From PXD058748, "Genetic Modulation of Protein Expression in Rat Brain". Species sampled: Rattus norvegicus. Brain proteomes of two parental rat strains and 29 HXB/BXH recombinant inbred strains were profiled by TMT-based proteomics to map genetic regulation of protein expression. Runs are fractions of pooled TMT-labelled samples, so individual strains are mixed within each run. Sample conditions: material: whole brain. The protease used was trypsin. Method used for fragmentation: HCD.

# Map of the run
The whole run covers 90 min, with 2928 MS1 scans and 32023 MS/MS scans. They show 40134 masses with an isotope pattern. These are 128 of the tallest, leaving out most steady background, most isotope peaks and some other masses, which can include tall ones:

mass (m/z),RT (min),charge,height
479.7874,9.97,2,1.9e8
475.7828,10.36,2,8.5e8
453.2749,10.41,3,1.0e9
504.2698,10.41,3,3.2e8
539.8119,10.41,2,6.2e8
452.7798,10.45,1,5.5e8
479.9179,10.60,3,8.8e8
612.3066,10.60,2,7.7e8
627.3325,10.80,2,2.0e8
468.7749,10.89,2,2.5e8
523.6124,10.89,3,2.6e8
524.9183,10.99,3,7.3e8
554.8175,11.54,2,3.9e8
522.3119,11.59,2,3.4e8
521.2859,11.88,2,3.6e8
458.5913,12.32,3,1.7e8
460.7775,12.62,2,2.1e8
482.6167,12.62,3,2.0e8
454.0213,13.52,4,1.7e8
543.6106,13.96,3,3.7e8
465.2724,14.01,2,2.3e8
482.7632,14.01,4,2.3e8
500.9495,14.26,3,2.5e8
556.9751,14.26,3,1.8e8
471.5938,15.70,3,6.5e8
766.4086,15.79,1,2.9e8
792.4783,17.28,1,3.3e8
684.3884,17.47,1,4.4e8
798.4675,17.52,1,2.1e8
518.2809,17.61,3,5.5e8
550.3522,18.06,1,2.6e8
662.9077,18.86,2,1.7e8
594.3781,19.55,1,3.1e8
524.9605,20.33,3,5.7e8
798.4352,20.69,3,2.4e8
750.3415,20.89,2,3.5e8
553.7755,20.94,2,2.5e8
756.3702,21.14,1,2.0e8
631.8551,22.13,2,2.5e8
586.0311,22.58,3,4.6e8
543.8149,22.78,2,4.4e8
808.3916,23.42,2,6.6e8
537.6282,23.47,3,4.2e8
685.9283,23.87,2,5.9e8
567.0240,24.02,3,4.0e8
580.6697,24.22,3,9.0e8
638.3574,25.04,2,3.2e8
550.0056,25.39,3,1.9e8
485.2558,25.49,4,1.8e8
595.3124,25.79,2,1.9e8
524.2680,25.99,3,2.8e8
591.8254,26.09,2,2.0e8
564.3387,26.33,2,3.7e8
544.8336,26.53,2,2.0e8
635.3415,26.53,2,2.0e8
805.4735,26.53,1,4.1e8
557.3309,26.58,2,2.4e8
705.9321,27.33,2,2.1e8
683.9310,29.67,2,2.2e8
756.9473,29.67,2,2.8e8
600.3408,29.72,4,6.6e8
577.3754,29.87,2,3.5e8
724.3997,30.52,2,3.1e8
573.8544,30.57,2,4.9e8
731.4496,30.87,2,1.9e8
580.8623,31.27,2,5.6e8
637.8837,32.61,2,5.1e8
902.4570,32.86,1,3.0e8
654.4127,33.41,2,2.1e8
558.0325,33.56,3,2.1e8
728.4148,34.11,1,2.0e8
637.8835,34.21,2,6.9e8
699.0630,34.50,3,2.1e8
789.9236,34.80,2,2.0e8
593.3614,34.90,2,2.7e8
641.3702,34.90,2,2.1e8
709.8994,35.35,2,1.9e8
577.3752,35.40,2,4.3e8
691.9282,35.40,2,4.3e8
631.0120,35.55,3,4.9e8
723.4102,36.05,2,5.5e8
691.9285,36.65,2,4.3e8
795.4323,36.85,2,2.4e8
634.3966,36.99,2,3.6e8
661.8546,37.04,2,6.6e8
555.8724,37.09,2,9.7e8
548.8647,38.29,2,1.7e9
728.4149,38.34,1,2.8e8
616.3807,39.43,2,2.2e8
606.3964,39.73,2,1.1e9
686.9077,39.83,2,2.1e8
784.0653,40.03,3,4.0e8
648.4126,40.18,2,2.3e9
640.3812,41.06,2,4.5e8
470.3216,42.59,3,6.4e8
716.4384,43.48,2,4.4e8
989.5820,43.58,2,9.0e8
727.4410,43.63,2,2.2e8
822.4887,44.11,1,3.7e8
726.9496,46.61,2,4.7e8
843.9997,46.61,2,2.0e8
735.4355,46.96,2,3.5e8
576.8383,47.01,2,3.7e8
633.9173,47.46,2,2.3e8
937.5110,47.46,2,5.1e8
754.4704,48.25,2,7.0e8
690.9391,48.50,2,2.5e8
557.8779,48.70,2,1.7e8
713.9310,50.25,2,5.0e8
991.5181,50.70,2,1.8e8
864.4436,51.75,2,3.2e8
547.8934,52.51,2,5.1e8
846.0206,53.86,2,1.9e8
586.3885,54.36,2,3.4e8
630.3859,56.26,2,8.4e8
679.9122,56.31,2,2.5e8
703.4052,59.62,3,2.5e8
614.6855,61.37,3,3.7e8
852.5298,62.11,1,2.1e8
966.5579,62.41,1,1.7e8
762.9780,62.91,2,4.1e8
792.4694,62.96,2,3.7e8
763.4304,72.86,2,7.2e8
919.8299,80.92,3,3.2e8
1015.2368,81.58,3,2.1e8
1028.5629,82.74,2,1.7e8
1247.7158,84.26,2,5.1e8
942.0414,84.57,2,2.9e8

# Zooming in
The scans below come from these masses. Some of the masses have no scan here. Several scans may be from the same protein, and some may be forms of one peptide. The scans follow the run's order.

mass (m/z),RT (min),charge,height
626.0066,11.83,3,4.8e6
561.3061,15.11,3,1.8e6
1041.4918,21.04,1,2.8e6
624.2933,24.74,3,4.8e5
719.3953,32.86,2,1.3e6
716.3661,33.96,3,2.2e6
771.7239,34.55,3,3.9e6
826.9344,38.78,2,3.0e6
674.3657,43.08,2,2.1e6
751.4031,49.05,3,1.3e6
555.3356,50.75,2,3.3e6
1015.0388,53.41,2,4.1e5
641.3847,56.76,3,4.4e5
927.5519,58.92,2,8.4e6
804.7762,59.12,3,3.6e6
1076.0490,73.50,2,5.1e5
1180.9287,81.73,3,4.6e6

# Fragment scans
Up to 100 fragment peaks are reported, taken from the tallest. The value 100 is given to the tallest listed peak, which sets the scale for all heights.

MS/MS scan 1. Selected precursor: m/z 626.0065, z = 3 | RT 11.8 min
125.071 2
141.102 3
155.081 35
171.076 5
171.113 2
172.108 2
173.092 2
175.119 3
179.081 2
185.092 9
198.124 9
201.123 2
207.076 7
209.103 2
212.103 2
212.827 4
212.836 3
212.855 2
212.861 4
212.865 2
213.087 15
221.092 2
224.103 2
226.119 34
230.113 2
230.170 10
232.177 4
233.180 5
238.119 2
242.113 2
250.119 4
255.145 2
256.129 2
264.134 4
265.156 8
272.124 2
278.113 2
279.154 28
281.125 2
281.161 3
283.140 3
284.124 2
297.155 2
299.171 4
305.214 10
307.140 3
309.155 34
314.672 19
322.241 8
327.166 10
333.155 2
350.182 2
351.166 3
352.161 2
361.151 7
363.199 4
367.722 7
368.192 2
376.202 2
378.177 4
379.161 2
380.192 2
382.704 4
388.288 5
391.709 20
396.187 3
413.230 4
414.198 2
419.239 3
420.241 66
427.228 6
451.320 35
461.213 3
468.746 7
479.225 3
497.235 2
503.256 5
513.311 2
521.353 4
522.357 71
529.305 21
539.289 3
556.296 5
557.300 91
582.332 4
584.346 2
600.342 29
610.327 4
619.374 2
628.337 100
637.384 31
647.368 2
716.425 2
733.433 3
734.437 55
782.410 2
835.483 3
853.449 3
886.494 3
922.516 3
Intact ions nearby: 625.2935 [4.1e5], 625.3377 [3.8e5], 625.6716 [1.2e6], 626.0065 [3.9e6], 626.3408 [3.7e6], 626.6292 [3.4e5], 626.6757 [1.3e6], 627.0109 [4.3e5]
Peptide call: (+304.21)-DHAPGATSTPDAK(+304.21), very high, 99%
From: GPRIN family member 3 (Gprin3, A0ABK0LZG4)
What each peak is: y1 451.32; y2 522.36; y3 637.38; y4 734.44; y4^2+ 367.72; y5 835.48; y6 922.52; b1 420.24; b2 557.30; b2^2+ 279.15; b3 628.34; b3^2+ 314.67; b4^2+ 363.20; b5 782.41; b5^2+ 391.71; b6 853.45; b6^2+ 427.23; y3-H2O 619.37; y4-H2O 716.43; b2-H2O 539.29; b3-H2O 610.33; b5-H2O^2+ 382.70; b7-H2O^2+ 468.75; a2 529.31; a3 600.34; int. PG 155.08; int. AT 173.09; int. PD-CO 185.09; int. HA 209.10; int. GAT-H2O 212.10; int. PD 213.09; int. APG 226.12; int. GAT 230.11; int. PDA 284.12; int. APGA 297.16; int. PGAT 327.17; int. PGATS 414.20; whole tag 305.21

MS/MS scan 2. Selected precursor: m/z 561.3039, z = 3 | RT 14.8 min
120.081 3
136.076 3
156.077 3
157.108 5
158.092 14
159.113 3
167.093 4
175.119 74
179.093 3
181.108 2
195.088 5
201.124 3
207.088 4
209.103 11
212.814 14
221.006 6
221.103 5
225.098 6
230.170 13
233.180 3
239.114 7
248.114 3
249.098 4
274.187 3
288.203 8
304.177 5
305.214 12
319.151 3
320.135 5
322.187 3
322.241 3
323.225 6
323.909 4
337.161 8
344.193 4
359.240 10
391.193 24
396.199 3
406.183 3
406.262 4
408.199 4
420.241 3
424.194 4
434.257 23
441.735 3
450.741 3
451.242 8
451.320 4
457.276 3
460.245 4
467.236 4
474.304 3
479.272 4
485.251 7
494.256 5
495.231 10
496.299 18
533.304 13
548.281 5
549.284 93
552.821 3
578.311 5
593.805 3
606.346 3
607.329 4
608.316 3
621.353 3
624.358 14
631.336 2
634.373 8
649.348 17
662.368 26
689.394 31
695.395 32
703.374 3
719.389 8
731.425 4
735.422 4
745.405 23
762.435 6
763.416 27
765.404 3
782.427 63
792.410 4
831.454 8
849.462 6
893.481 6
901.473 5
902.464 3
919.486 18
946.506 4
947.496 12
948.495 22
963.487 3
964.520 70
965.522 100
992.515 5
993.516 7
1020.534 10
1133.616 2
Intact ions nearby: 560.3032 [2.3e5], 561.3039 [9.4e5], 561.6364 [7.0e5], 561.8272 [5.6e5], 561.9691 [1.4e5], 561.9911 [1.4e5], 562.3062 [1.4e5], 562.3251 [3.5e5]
Peptide call: (+304.21)-EDITHSAQHALR, very high, 99%
From: Spermatid perinuclear RNA-binding protein (Strbp, A0ABK0M762)
What each peak is: y1 175.12; y2 288.20; y3 359.24; y4 496.30; y5 624.36; y6 695.40; y7 782.43; y8 919.49; y8^2+ 460.25; y9 1020.53; y10 1133.62; b1 434.26; b2 549.28; b3 662.37; b4 763.42; b5^2+ 450.74; b6^2+ 494.26; b8^2+ 593.81; y1-H2O 157.11; y1-NH3 158.09; y4-NH3 479.27; y5-NH3 607.33; y7-NH3 765.40; y8-H2O 901.47; y8-NH3 902.46; y8-H2O^2+ 451.24; b4-H2O 745.41; b5-H2O^2+ 441.74; b6-H2O^2+ 485.25; a1 406.26; a3 634.37; a4 735.42; int. HA-CO 181.11; int. HS-H2O 207.09; int. HA 209.10; int. TH-H2O 221.10; int. HS 225.10; int. TH 239.11; int. HAL 322.19; int. AQH 337.16; int. AQHA 408.20; int. HSAQ 424.19; whole tag 305.21
Probably co-isolated: (+304.21)-EGSALSVR (2+, m/z 561.83): y2 274.19; y4 474.30; b3 578.31; b4 649.35; y7 689.39; b5 762.44; b6 849.46

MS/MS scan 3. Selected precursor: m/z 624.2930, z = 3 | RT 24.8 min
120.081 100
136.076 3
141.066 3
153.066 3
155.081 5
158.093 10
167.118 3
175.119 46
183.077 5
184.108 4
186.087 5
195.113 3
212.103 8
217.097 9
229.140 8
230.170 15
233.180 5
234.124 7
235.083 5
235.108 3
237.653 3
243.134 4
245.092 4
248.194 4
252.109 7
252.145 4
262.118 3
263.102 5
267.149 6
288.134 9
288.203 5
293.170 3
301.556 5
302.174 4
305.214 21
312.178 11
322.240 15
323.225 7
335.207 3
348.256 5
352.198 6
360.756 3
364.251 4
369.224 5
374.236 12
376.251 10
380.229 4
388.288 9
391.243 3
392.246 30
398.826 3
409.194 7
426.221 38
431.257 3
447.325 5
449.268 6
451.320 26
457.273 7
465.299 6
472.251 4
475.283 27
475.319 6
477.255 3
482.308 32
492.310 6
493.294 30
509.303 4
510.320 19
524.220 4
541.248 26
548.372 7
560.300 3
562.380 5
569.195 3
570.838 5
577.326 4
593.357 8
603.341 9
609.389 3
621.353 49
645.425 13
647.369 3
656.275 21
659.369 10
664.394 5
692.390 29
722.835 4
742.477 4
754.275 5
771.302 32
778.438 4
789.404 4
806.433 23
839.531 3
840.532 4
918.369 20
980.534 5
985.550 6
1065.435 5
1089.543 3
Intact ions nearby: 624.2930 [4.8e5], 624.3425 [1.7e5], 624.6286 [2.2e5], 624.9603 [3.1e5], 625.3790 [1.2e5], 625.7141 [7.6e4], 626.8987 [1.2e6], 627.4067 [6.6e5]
Peptide call: (+304.21)-STQANFFDDDNHR, very high, 99%
From: Serine/threonine-protein kinase SMG1 (Smg1, A0A8I6GK52)
What each peak is: y1 175.12; y2 312.18; y3 426.22; y4 541.25; y5 656.28; y6 771.30; y7 918.37; y8 1065.44; b1 392.25; b2 493.29; b3 621.35; b4 692.39; b5 806.43; y1-NH3 158.09; y3-NH3 409.19; y4-NH3 524.22; y6-NH3 754.28; b2-H2O 475.28; b3-H2O 603.34; b5-NH3 789.40; a1 364.25; a2 465.30; a3 593.36; a4 664.39; a5 778.44; int. AN 186.09; int. NF-CO 234.12; int. FD-CO 235.11; int. NH 252.11; int. NF 262.12; int. FD 263.10; immonium F 120.08; whole tag 305.21

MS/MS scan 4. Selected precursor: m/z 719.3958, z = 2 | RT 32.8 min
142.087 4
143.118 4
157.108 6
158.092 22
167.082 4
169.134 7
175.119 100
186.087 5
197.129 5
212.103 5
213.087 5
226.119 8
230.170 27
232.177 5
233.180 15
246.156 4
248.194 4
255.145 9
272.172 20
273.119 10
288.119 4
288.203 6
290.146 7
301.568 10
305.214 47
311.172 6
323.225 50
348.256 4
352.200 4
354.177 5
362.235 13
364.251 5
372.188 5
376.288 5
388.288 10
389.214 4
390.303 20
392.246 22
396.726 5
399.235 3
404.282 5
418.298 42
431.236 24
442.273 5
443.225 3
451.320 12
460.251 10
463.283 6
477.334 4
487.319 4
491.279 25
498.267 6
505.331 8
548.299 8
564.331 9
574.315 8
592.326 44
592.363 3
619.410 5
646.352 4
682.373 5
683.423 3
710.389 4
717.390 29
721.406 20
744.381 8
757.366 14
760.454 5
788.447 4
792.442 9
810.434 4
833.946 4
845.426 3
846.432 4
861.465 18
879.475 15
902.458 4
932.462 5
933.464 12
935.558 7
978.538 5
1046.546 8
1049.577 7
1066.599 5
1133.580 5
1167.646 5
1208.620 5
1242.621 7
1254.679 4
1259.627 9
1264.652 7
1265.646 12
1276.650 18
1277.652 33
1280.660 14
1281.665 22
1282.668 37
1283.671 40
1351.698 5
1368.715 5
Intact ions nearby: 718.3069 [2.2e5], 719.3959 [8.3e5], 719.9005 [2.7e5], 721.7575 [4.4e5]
Peptide call: (+304.21)-SLSEASVAVDR, very high, 99%
From: ATP-binding cassette sub-family C member 5 (Abcc5, Q9QYM0)
What each peak is: y1 175.12; y2 290.15; y3 389.21; y4 460.25; y6 646.35; y7 717.39; y8 846.43; y9 933.46; y10 1046.55; b1 392.25; b2 505.33; b3 592.36; b4 721.41; b5 792.44; b6 879.48; b7 978.54; b8 1049.58; y1-H2O 157.11; y1-NH3 158.09; y2-NH3 273.12; y3-NH3 372.19; y4-NH3 443.23; b2-H2O 487.32; b6-H2O 861.47; a1 364.25; a2 477.33; precursor-H2O^2+ 710.39; int. SEA 288.12; whole tag 305.21

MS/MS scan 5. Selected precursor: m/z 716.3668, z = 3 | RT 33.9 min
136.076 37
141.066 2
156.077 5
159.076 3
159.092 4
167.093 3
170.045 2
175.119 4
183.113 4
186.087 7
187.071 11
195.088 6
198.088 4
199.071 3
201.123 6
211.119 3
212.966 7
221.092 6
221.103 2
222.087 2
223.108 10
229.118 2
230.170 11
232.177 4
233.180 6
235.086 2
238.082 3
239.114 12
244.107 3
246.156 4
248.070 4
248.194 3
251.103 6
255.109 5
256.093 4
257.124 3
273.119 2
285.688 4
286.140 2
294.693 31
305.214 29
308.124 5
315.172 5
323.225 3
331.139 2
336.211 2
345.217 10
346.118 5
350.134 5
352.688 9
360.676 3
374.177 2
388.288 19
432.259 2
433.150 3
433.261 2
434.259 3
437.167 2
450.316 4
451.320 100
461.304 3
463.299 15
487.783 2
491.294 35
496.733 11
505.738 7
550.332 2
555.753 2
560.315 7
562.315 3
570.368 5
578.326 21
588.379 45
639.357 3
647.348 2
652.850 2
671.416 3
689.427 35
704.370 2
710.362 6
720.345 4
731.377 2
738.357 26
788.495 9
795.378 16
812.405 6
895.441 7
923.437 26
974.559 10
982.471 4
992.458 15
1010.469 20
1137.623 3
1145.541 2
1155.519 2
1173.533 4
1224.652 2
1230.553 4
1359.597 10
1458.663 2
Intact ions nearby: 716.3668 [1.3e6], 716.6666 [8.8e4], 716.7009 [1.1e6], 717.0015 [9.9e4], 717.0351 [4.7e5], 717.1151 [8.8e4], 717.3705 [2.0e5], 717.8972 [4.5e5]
Peptide call: (+304.21)-WSC(+57.02)GQSYGEVTHK(+304.21), very high, 99%
From: Vacuolar protein sorting 13 homolog A (Vps13a, A0A8I6A4A2)
What each peak is: y1 451.32; y2 588.38; y2^2+ 294.69; y3 689.43; y3^2+ 345.22; y4 788.50; y6 974.56; y6^2+ 487.78; y7 1137.62; y8 1224.65; b1 491.29; b2 578.33; b3 738.36; b4 795.38; b5 923.44; b6 1010.47; b7 1173.53; b8 1230.55; b9 1359.60; b10 1458.66; y2-H2O 570.37; y3-H2O 671.42; y3-H2O^2+ 336.21; b2-H2O 560.32; b3-H2O 720.35; b6-H2O 992.46; b7-H2O 1155.52; a1 463.30; a2 550.33; a5 895.44; a6 982.47; a7 1145.54; precursor-H2O^3+ 710.36; int. GE-CO 159.08; int. VT-H2O 183.11; int. GQ 186.09; int. GE 187.07; int. VT 201.12; int. TH-CO 211.12; int. YG 221.09; int. TH-H2O 221.10; int. SY-CO 223.11; int. EV 229.12; int. TH 239.11; int. SC(+57.02) 248.07; int. SY 251.10; int. GQS-H2O 255.11; int. GQS 273.12; int. GEV 286.14; int. SYG 308.12; int. C(+57.02)GQ 346.12; int. YGE 350.13; int. SC(+57.02)GQ 433.15; int. SYGE 437.17; immonium Y 136.08; immonium W 159.09; whole tag 305.21

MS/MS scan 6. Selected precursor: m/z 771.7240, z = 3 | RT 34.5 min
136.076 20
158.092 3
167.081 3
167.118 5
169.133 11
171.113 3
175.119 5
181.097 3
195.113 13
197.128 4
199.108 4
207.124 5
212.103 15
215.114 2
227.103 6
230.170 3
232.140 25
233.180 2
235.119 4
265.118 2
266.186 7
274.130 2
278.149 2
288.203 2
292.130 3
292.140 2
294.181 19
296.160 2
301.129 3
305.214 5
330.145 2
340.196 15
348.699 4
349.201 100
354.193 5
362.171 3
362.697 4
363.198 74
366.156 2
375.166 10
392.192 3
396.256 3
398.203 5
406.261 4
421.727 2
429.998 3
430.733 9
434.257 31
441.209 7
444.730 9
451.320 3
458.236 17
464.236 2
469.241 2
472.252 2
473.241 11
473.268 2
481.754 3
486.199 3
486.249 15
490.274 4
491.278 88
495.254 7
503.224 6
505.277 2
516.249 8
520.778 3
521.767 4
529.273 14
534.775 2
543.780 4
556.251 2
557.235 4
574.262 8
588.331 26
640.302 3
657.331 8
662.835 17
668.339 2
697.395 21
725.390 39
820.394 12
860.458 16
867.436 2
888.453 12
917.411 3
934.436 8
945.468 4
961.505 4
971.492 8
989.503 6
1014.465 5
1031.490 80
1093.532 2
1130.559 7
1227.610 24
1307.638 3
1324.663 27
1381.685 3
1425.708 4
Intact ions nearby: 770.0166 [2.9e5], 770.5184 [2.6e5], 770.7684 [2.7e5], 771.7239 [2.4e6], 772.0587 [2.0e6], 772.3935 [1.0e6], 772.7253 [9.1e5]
Peptide call: (+304.21)-EGPHYTPPVPNYQAPEGR, very high, 99%
From: Large ribosomal subunit protein mL40 (Mrpl40, P83565)
What each peak is: y1 175.12; y2 232.14; y3^2+ 181.10; y4 458.24; y5 529.27; y6 657.33; y7 820.39; y8 934.44; y9 1031.49; y9^2+ 516.25; y10 1130.56; y11 1227.61; y12 1324.66; y12^2+ 662.84; y13 1425.71; b1 434.26; b2 491.28; b3 588.33; b4 725.39; b4^2+ 363.20; b5 888.45; b5^2+ 444.73; b6 989.50; b6^2+ 495.25; b7^2+ 543.78; y1-NH3 158.09; y2-NH3 215.11; y4-NH3 441.21; y6-NH3 640.30; y8-NH3 917.41; y9-NH3 1014.47; y12-NH3 1307.64; b2-H2O 473.27; b4-H2O^2+ 354.19; b6-H2O 971.49; b6-H2O^2+ 486.25; b7-H2O^2+ 534.78; a1 406.26; a4 697.40; a5 860.46; a6 961.51; int. PP-CO 167.12; int. PV-CO 169.13; int. TP-CO 171.11; int. PP 195.11; int. PV 197.13; int. TP 199.11; int. PH-CO 207.12; int. PN 212.10; int. PE 227.10; int. PH 235.12; int. YT 265.12; int. TPP-H2O 278.15; int. YQ 292.13; int. GPH 292.14; int. PPV 294.18; int. TPP 296.16; int. HY 301.13; int. YTP 362.17; int. PNY 375.17; int. PNYQ 503.22; int. PPVPN 505.28; int. PNYQA 574.26; int. PPVPNY 668.34; immonium Y 136.08; whole tag 305.21

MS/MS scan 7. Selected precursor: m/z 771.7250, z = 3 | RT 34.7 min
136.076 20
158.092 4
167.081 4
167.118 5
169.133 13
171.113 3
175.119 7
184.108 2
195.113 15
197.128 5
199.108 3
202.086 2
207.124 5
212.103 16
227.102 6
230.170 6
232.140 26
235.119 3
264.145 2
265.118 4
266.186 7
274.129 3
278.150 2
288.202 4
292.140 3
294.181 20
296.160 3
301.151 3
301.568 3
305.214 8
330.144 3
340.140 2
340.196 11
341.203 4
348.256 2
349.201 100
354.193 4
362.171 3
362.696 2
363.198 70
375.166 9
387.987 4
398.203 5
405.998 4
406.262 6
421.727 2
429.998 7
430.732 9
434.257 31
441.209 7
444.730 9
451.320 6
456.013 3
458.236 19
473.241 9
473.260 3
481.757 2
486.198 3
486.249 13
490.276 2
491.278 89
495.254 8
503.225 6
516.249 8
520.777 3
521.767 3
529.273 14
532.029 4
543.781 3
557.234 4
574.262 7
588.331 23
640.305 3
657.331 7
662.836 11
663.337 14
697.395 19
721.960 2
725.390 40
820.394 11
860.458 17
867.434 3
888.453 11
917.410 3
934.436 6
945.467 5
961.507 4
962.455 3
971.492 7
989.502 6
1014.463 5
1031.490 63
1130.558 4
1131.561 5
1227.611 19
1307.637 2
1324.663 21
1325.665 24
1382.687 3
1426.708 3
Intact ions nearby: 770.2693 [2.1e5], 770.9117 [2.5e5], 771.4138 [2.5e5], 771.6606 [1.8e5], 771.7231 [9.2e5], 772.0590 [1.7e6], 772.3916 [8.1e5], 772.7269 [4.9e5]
The same precursor as scan 6 and at about the same time. Shared peaks include that scan's y7, y8, y9, y9^2+, y10, y11, y12 and y12^2+.
Peptide call: (+304.21)-EGPHYTPPVPNYQAPEGR, very high, 99%
From: Large ribosomal subunit protein mL40 (Mrpl40, P83565)
What each peak is: y1 175.12; y2 232.14; y4 458.24; y5 529.27; y6 657.33; y7 820.39; y8 934.44; y9 1031.49; y9^2+ 516.25; y10 1130.56; y11 1227.61; y12 1324.66; y12^2+ 662.84; b1 434.26; b2 491.28; b3 588.33; b4 725.39; b4^2+ 363.20; b5 888.45; b5^2+ 444.73; b6 989.50; b6^2+ 495.25; b7^2+ 543.78; y1-NH3 158.09; y4-NH3 441.21; y6-NH3 640.31; y8-NH3 917.41; y9-NH3 1014.46; y12-NH3 1307.64; b4-H2O^2+ 354.19; b6-H2O 971.49; b6-H2O^2+ 486.25; a1 406.26; a4 697.40; a5 860.46; a6 961.51; int. PP-CO 167.12; int. PV-CO 169.13; int. TP-CO 171.11; int. PN-CO 184.11; int. PP 195.11; int. PV 197.13; int. TP 199.11; int. PH-CO 207.12; int. PN 212.10; int. PE 227.10; int. PH 235.12; int. YT 265.12; int. TPP-H2O 278.15; int. GPH 292.14; int. PPV 294.18; int. TPP 296.16; int. YTP 362.17; int. PNY 375.17; int. PNYQ 503.23; int. PNYQA 574.26; immonium Y 136.08; whole tag 305.21; y12^2+ 13C 663.34; y10 13C 1131.56; y12 13C 1325.67

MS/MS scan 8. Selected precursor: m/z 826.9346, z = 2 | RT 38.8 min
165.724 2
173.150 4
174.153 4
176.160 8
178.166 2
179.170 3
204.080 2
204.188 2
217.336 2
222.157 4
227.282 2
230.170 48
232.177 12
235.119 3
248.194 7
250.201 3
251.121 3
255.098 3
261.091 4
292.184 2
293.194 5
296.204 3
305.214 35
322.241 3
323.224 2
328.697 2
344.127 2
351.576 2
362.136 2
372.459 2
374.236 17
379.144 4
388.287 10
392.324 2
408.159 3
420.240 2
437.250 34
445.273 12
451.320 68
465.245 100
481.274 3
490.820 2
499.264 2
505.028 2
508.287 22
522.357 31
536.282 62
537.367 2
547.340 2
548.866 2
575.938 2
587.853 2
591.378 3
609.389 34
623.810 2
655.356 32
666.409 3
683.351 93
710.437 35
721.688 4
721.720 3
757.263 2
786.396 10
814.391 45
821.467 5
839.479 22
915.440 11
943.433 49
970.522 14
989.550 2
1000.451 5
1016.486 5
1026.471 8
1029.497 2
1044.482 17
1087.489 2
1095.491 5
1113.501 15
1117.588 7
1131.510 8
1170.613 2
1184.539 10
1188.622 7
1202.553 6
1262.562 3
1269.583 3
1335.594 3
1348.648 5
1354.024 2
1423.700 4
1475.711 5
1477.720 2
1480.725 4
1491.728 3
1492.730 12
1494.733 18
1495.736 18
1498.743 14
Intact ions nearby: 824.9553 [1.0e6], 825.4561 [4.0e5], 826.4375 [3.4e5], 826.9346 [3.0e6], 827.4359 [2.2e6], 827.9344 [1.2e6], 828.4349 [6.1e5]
Peptide call: (+304.21)-C(+57.02)AFMETSAK(+304.21), very high, 99%
From: DIRAS family GTPase 1 (Diras1, D4A304)
What each peak is: y1 451.32; y2 522.36; y3 609.39; y4 710.44; y5 839.48; y5^2+ 420.24; y6 970.52; y7 1117.59; y8 1188.62; b1 465.25; b2 536.28; b3 683.35; b4 814.39; b5 943.43; b6 1044.48; b7 1131.51; b8 1202.55; y3-H2O 591.38; y5-H2O 821.47; y8-H2O 1170.61; b6-H2O 1026.47; b7-H2O 1113.50; b8-H2O 1184.54; a1 437.25; a2 508.29; a3 655.36; a4 786.40; a5 915.44; a6 1016.49; int. ME 261.09; int. MET-H2O 344.13; int. MET 362.14; int. FME 408.16; whole tag 305.21

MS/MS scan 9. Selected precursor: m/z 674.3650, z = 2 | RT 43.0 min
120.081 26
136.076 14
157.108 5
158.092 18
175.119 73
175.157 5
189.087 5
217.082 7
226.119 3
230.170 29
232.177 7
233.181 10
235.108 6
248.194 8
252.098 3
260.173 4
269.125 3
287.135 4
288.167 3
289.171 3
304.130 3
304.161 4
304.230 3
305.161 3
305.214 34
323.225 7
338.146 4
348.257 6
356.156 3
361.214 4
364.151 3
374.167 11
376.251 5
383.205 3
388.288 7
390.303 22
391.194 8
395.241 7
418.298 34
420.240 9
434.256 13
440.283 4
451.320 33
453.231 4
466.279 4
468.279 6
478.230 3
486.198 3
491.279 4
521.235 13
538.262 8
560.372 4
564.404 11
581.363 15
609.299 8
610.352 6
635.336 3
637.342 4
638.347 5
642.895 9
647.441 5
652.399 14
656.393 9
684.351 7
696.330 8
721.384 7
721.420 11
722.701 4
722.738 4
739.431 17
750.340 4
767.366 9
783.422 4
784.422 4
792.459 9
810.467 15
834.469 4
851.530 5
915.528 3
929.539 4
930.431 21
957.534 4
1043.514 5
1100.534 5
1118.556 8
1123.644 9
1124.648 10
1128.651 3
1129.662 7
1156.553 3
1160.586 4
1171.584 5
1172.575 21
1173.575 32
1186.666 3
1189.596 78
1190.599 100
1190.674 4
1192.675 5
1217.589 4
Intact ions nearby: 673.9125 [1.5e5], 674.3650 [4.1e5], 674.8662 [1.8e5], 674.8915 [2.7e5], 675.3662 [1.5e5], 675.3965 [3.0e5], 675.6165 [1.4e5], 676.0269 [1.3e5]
Peptide call: (+304.21)-LYASAFSER, very high, 99%
From: Inactive dipeptidyl peptidase 10 (Dpp10, Q6Q629) (or a close relative)
What each peak is: y1 175.12; y2 304.16; y3 391.19; y4 538.26; y5 609.30; y6 696.33; y7 767.37; y8 930.43; b1 418.30; b2 581.36; b3 652.40; b4 739.43; b5 810.47; b6 957.53; y1-H2O 157.11; y1-NH3 158.09; y2-NH3 287.14; y3-NH3 374.17; y4-NH3 521.24; y7-NH3 750.34; b4-H2O 721.42; b5-H2O 792.46; a1 390.30; a6 929.54; int. FSE 364.15; immonium F 120.08; immonium Y 136.08; whole tag 305.21

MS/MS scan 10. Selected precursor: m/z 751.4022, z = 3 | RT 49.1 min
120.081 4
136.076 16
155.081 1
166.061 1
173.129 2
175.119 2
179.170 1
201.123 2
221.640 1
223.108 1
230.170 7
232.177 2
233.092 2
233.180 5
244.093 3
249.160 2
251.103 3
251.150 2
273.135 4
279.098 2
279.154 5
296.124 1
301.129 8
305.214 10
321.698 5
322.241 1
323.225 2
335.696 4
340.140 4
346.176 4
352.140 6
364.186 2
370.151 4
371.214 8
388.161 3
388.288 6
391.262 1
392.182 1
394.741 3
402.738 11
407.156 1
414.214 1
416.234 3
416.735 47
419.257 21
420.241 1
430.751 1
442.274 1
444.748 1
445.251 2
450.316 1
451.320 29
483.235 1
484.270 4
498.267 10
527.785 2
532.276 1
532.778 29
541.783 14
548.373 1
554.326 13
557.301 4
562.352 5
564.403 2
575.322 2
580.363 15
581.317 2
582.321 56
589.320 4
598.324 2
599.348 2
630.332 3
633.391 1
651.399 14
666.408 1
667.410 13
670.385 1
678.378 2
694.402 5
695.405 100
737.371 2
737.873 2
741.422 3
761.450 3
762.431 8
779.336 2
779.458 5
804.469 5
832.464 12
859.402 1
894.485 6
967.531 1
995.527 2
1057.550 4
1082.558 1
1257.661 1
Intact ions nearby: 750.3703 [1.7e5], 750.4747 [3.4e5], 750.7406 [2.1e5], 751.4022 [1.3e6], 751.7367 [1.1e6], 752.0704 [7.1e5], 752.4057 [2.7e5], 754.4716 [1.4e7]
Peptide call: (+304.21)-NYLHYSLYDQAEK(+304.21), very high, 99%
From: 26S proteasome non-ATPase regulatory subunit 3 (Psmd3, A6HIT6)
What each peak is: y1 451.32; y2 580.36; y3 651.40; y4 779.46; y5 894.49; y6 1057.55; y8 1257.66; b1 419.26; b2 582.32; b3 695.41; b4 832.46; b4^2+ 416.74; b5 995.53; b5^2+ 498.27; b6 1082.56; b6^2+ 541.78; b7^2+ 598.32; b9^2+ 737.37; y2-H2O 562.35; y3-H2O 633.39; y4-H2O 761.45; y4-NH3 762.43; b3-NH3 678.38; b6-H2O^2+ 532.78; b7-H2O^2+ 589.32; a1 391.26; a2 554.33; a3 667.41; a4 804.47; a5 967.53; int. SL-CO 173.13; int. SL 201.12; int. YS-CO 223.11; int. YS-H2O 233.09; int. DQ 244.09; int. YS 251.10; int. LH 251.15; int. HY-CO 273.14; int. YD 279.10; int. HY 301.13; int. YSL-H2O 346.18; int. YSL 364.19; int. HYS-H2O 370.15; int. HYS 388.16; int. LYD 392.18; int. YDQ 407.16; int. YLH 414.21; immonium Y 136.08; whole tag 305.21; b9^2+ 13C 737.87
Probably co-isolated: (+304.21)-HDIAFVEFENDGQAGAAR (3+, m/z 751.04): y1 175.12; y5 445.25; b2 557.30; y7 630.33; b3 670.39; b4 741.42; y9 859.40

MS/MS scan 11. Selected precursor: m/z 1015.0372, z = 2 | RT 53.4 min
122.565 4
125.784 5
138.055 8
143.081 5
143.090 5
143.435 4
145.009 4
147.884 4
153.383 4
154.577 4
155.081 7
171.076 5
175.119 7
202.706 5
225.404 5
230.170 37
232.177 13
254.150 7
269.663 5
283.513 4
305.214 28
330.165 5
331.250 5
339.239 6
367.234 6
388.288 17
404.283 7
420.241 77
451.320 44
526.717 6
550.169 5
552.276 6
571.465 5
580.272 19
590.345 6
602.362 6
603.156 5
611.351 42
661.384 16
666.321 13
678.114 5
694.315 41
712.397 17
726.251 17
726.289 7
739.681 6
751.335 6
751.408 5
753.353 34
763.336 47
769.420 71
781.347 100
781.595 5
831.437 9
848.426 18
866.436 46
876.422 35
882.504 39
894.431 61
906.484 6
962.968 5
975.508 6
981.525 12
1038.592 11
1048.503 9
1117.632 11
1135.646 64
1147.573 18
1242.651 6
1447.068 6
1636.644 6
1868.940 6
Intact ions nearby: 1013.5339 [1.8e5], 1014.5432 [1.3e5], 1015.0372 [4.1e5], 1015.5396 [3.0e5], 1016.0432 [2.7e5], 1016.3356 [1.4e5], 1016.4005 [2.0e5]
Peptide call: (+304.21)-DC(+57.02)NSLPGVLGTC(+57.02)K(+304.21), low, 50%; (+304.21)-DC(+57.02)NSIPGVLGTC(+57.02)K(+304.21), low, 50%
From: Ephrin type-A receptor 7 (Epha7, P54759)
What each peak is for the first candidate: y1 451.32; y2 611.35; y3 712.40; y4 769.42; y5 882.50; y7 1038.59; y8 1135.65; b1 420.24; b2 580.27; b3 694.32; b4 781.35; b5 894.43; b7 1048.50; b8 1147.57; y4-H2O 751.41; y8-H2O 1117.63; b4-H2O 763.34; b5-H2O 876.42; b9-H2O 1242.65; a2 552.28; a3 666.32; a4 753.35; a5 866.44; int. PG 155.08; int. PGV 254.15; int. LPGV 367.23; whole tag 305.21

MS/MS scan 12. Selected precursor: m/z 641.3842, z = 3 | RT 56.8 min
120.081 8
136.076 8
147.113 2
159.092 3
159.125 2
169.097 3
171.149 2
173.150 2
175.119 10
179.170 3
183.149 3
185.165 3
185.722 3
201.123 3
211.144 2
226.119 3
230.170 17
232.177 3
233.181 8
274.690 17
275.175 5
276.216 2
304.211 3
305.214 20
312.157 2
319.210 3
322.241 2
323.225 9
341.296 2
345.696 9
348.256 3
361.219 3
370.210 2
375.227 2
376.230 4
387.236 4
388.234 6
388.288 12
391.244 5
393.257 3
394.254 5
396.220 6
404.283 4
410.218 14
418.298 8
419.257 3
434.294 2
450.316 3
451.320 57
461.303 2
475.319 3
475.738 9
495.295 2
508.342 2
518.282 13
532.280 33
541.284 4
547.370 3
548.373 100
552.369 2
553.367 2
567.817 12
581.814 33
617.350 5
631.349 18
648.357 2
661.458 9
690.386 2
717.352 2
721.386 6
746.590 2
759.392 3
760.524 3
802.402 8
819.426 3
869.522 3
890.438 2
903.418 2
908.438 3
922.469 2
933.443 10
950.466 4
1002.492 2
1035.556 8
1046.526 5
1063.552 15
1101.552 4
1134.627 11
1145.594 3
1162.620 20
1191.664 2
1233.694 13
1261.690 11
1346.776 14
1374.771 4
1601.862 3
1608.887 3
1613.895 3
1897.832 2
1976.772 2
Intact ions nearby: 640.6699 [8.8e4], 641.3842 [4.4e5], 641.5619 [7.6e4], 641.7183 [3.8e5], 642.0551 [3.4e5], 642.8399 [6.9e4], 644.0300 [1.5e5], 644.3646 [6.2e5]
Peptide call: (+304.21)-NRDEMLVVLPK(+304.21), very high, 99%
From: Serine/threonine-protein kinase SMG1 (Smg1, A0A8I6GK52)
What each peak is: y1 451.32; y2 548.37; y2^2+ 274.69; y3 661.46; y4 760.52; y7^2+ 552.37; b1 419.26; b3 690.39; b3^2+ 345.70; b4 819.43; b4^2+ 410.22; b5 950.47; b5^2+ 475.74; b6 1063.55; b6^2+ 532.28; b7 1162.62; b7^2+ 581.81; b8 1261.69; b8^2+ 631.35; b9 1374.77; y1-NH3 434.29; b4-NH3 802.40; b5-NH3 933.44; b6-NH3 1046.53; b7-NH3 1145.59; a5 922.47; a6 1035.56; a7 1134.63; a8 1233.69; a9 1346.78; int. LP-CO 183.15; int. LP 211.14; whole tag 305.21

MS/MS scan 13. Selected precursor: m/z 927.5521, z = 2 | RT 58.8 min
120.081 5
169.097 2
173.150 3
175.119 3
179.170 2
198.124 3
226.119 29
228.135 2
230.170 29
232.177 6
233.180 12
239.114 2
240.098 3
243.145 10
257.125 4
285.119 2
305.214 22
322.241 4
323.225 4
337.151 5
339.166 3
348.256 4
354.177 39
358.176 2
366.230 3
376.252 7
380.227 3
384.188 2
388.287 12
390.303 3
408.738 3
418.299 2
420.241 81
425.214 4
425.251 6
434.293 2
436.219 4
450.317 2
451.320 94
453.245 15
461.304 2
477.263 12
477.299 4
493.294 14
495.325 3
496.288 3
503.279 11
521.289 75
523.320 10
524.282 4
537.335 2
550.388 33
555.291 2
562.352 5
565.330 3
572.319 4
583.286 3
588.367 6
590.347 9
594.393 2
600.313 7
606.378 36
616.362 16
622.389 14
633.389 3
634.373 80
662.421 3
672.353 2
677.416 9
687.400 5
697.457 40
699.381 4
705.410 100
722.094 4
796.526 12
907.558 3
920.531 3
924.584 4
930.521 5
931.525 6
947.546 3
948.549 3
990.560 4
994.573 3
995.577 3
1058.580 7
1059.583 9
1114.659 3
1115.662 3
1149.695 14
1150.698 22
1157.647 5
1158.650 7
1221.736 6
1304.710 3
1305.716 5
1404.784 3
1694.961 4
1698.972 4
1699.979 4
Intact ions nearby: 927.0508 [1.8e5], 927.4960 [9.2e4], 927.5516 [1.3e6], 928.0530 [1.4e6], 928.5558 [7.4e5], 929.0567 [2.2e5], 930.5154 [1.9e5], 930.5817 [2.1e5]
Peptide call: (+304.21)-DTIAPQQVFVK(+304.21), very high, 99%
From: Protein associated with LIN7 2, MAGUK p55 family member (Pals2, B5DFE0)
What each peak is: y1 451.32; y2 550.39; y3 697.46; y4 796.53; y5 924.58; y7 1149.70; b1 420.24; b2 521.29; b3 634.37; b4 705.41; b6 930.52; b7 1058.58; b8 1157.65; b9 1304.71; y1-NH3 434.29; y5-NH3 907.56; b2-H2O 503.28; b3-H2O 616.36; b4-H2O 687.40; a2 493.29; a3 606.38; a4 677.42; int. AP 169.10; int. PQ-CO 198.12; int. PQ 226.12; int. QV 228.14; int. QQ 257.13; int. PQQ 354.18; int. APQQ 425.21; int. PQQV 453.25; int. PQQVF 600.31; int. PQQVFV 699.38; immonium F 120.08; whole tag 305.21; b7 13C 1059.58

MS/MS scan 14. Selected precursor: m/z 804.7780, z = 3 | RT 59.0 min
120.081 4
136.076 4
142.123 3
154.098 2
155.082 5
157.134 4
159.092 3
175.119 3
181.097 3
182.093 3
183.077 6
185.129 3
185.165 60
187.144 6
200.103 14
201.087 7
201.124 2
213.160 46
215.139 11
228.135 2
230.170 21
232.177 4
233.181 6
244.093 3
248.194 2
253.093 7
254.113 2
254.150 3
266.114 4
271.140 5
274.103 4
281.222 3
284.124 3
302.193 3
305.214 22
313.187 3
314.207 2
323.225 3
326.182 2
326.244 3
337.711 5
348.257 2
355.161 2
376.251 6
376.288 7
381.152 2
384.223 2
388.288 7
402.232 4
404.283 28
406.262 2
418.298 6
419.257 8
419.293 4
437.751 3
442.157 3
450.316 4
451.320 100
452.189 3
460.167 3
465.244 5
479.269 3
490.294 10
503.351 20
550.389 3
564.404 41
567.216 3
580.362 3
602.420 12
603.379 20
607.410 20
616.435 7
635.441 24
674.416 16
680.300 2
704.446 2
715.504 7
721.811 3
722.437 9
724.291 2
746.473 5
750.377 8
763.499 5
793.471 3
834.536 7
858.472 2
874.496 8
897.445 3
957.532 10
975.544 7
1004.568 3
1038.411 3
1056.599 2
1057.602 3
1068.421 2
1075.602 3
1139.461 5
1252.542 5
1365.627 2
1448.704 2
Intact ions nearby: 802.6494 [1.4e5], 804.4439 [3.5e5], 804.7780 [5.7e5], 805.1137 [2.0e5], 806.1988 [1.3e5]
Peptide call: (+304.21)-NALAEATVQAAGM(+15.99)AADGVK(+304.21), high, 90%
From: Vacuolar protein sorting 13 homolog A (Vps13a, A0A8I6A4A2)
What each peak is: y1 451.32; y2 550.39; y3 607.41; y4 722.44; y5 793.47; b1 419.26; b2 490.29; b3 603.38; b4 674.42; b6 874.50; b7 975.54; y8-CH4SO 1004.57; y9-CH4SO 1075.60; b7-H2O 957.53; b8-H2O 1056.60; int. AAG 200.10; int. ADG 244.09; int. QAA 271.14; whole tag 305.21; b8-H2O 13C 1057.60

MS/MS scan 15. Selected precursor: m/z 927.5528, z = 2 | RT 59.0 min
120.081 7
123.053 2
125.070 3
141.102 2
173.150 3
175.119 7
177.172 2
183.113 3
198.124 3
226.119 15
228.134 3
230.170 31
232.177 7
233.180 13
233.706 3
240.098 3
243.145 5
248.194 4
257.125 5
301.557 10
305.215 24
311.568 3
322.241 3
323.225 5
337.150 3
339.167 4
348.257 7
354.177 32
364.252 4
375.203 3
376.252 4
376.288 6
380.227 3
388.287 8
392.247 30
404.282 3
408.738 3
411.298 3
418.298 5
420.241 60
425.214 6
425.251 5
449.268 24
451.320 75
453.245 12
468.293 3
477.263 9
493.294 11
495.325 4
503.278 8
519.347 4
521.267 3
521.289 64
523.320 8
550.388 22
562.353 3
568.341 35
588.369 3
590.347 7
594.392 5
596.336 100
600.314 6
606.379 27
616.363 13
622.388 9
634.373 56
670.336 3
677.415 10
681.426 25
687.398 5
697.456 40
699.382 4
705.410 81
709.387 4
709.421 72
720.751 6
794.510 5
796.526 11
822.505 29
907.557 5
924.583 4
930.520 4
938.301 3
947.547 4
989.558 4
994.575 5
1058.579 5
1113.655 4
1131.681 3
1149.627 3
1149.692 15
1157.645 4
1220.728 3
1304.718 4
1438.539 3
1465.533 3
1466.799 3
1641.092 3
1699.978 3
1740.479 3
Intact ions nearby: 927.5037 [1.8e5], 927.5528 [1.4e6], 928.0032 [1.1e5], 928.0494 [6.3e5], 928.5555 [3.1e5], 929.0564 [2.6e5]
The same precursor as scan 13 and at about the same time. Shared peaks include that scan's b8, b9, y1, y2, y3, y4, y5 and y7.
Peptide call: (+304.21)-DTIAPQQVFVK(+304.21), very high, 99%
From: Protein associated with LIN7 2, MAGUK p55 family member (Pals2, B5DFE0)
What each peak is: y1 451.32; y2 550.39; y3 697.46; y4 796.53; y5 924.58; y7 1149.69; y8 1220.73; b1 420.24; b2 521.29; b3 634.37; b4 705.41; b6 930.52; b7 1058.58; b8 1157.65; b9 1304.72; y5-NH3 907.56; y10-NH3^2+ 709.42; b2-H2O 503.28; b3-H2O 616.36; b4-H2O 687.40; a1 392.25; a2 493.29; a3 606.38; a4 677.42; int. PQ-CO 198.12; int. PQ 226.12; int. QV 228.13; int. QQ 257.13; int. PQQ 354.18; int. QVF 375.20; int. APQQ 425.21; int. PQQV 453.25; int. PQQVF 600.31; int. PQQVFV 699.38; immonium F 120.08; whole tag 305.22

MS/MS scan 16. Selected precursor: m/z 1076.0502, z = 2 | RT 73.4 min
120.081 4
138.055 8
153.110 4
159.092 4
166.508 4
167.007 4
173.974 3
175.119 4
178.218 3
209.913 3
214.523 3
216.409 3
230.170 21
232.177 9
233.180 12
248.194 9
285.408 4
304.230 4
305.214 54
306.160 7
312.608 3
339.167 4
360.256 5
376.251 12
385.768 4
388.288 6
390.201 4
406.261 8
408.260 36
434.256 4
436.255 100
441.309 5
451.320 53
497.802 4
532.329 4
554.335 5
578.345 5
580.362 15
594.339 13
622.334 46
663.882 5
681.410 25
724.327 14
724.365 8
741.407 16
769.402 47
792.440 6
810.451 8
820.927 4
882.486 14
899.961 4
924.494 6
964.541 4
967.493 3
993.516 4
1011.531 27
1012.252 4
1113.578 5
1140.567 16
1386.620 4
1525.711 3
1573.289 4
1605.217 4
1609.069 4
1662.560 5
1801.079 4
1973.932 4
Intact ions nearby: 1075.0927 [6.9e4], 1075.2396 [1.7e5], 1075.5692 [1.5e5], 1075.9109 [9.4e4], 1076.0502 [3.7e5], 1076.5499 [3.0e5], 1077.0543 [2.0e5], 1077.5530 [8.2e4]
Peptide call: (+304.21)-MWFLEESNETEK(+304.21), very high, 99%
From: Vacuolar protein sorting 13 homolog A (Vps13a, A0A8I6A4A2)
What each peak is: y1 451.32; y2 580.36; y3 681.41; y4 810.45; y5 924.49; b1 436.26; b2 622.33; b3 769.40; b4 882.49; b5 1011.53; b6 1140.57; y4-H2O 792.44; b5-H2O 993.52; a1 408.26; a2 594.34; a3 741.41; int. FLE 390.20; immonium F 120.08; immonium W 159.09; whole tag 305.21

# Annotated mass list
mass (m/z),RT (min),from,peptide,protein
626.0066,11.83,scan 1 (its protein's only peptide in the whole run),(+304.21)-DHAPGATSTPDAK(+304.21),Gprin3 (rests on one peptide)
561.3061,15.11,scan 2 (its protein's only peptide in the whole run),(+304.21)-EDITHSAQHALR,Strbp (rests on one peptide)
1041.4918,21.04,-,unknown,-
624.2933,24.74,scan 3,(+304.21)-STQANFFDDDNHR,Smg1
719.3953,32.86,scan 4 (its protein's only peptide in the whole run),(+304.21)-SLSEASVAVDR,Abcc5 (rests on one peptide)
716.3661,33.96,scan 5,(+304.21)-WSC(+57.02)GQSYGEVTHK(+304.21),Vps13a
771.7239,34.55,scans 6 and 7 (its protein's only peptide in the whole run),(+304.21)-EGPHYTPPVPNYQAPEGR,Mrpl40 (rests on one peptide)
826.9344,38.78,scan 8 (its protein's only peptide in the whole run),(+304.21)-C(+57.02)AFMETSAK(+304.21),Diras1 (rests on one peptide)
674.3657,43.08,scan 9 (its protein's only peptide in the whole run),(+304.21)-LYASAFSER,Dpp10 (or a close relative) (rests on one peptide)
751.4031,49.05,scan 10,(+304.21)-NYLHYSLYDQAEK(+304.21),Psmd3
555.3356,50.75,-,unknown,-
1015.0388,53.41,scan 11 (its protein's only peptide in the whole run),(+304.21)-DC(+57.02)NSLPGVLGTC(+57.02)K(+304.21) (I or L uncertain),Epha7 (rests on one peptide)
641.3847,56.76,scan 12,(+304.21)-NRDEMLVVLPK(+304.21),Smg1
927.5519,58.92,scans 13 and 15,(+304.21)-DTIAPQQVFVK(+304.21),Pals2
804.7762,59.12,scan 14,(+304.21)-NALAEATVQAAGM(+15.99)AADGVK(+304.21),Vps13a
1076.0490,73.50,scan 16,(+304.21)-MWFLEESNETEK(+304.21),Vps13a
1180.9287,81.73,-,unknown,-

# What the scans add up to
- Scans 3 and 12: 2 peptides of Serine/threonine-protein kinase SMG1 (Smg1, A0A8I6GK52). These scans cover residues 2475-2485 and 3000-3012 of its 3658 residues.
- Scans 5, 14 and 16: 3 peptides of Vacuolar protein sorting 13 homolog A (Vps13a, A0A8I6A4A2). These scans cover residues 1176-1194, 1690-1701 and 2453-2465 of its 3167 residues.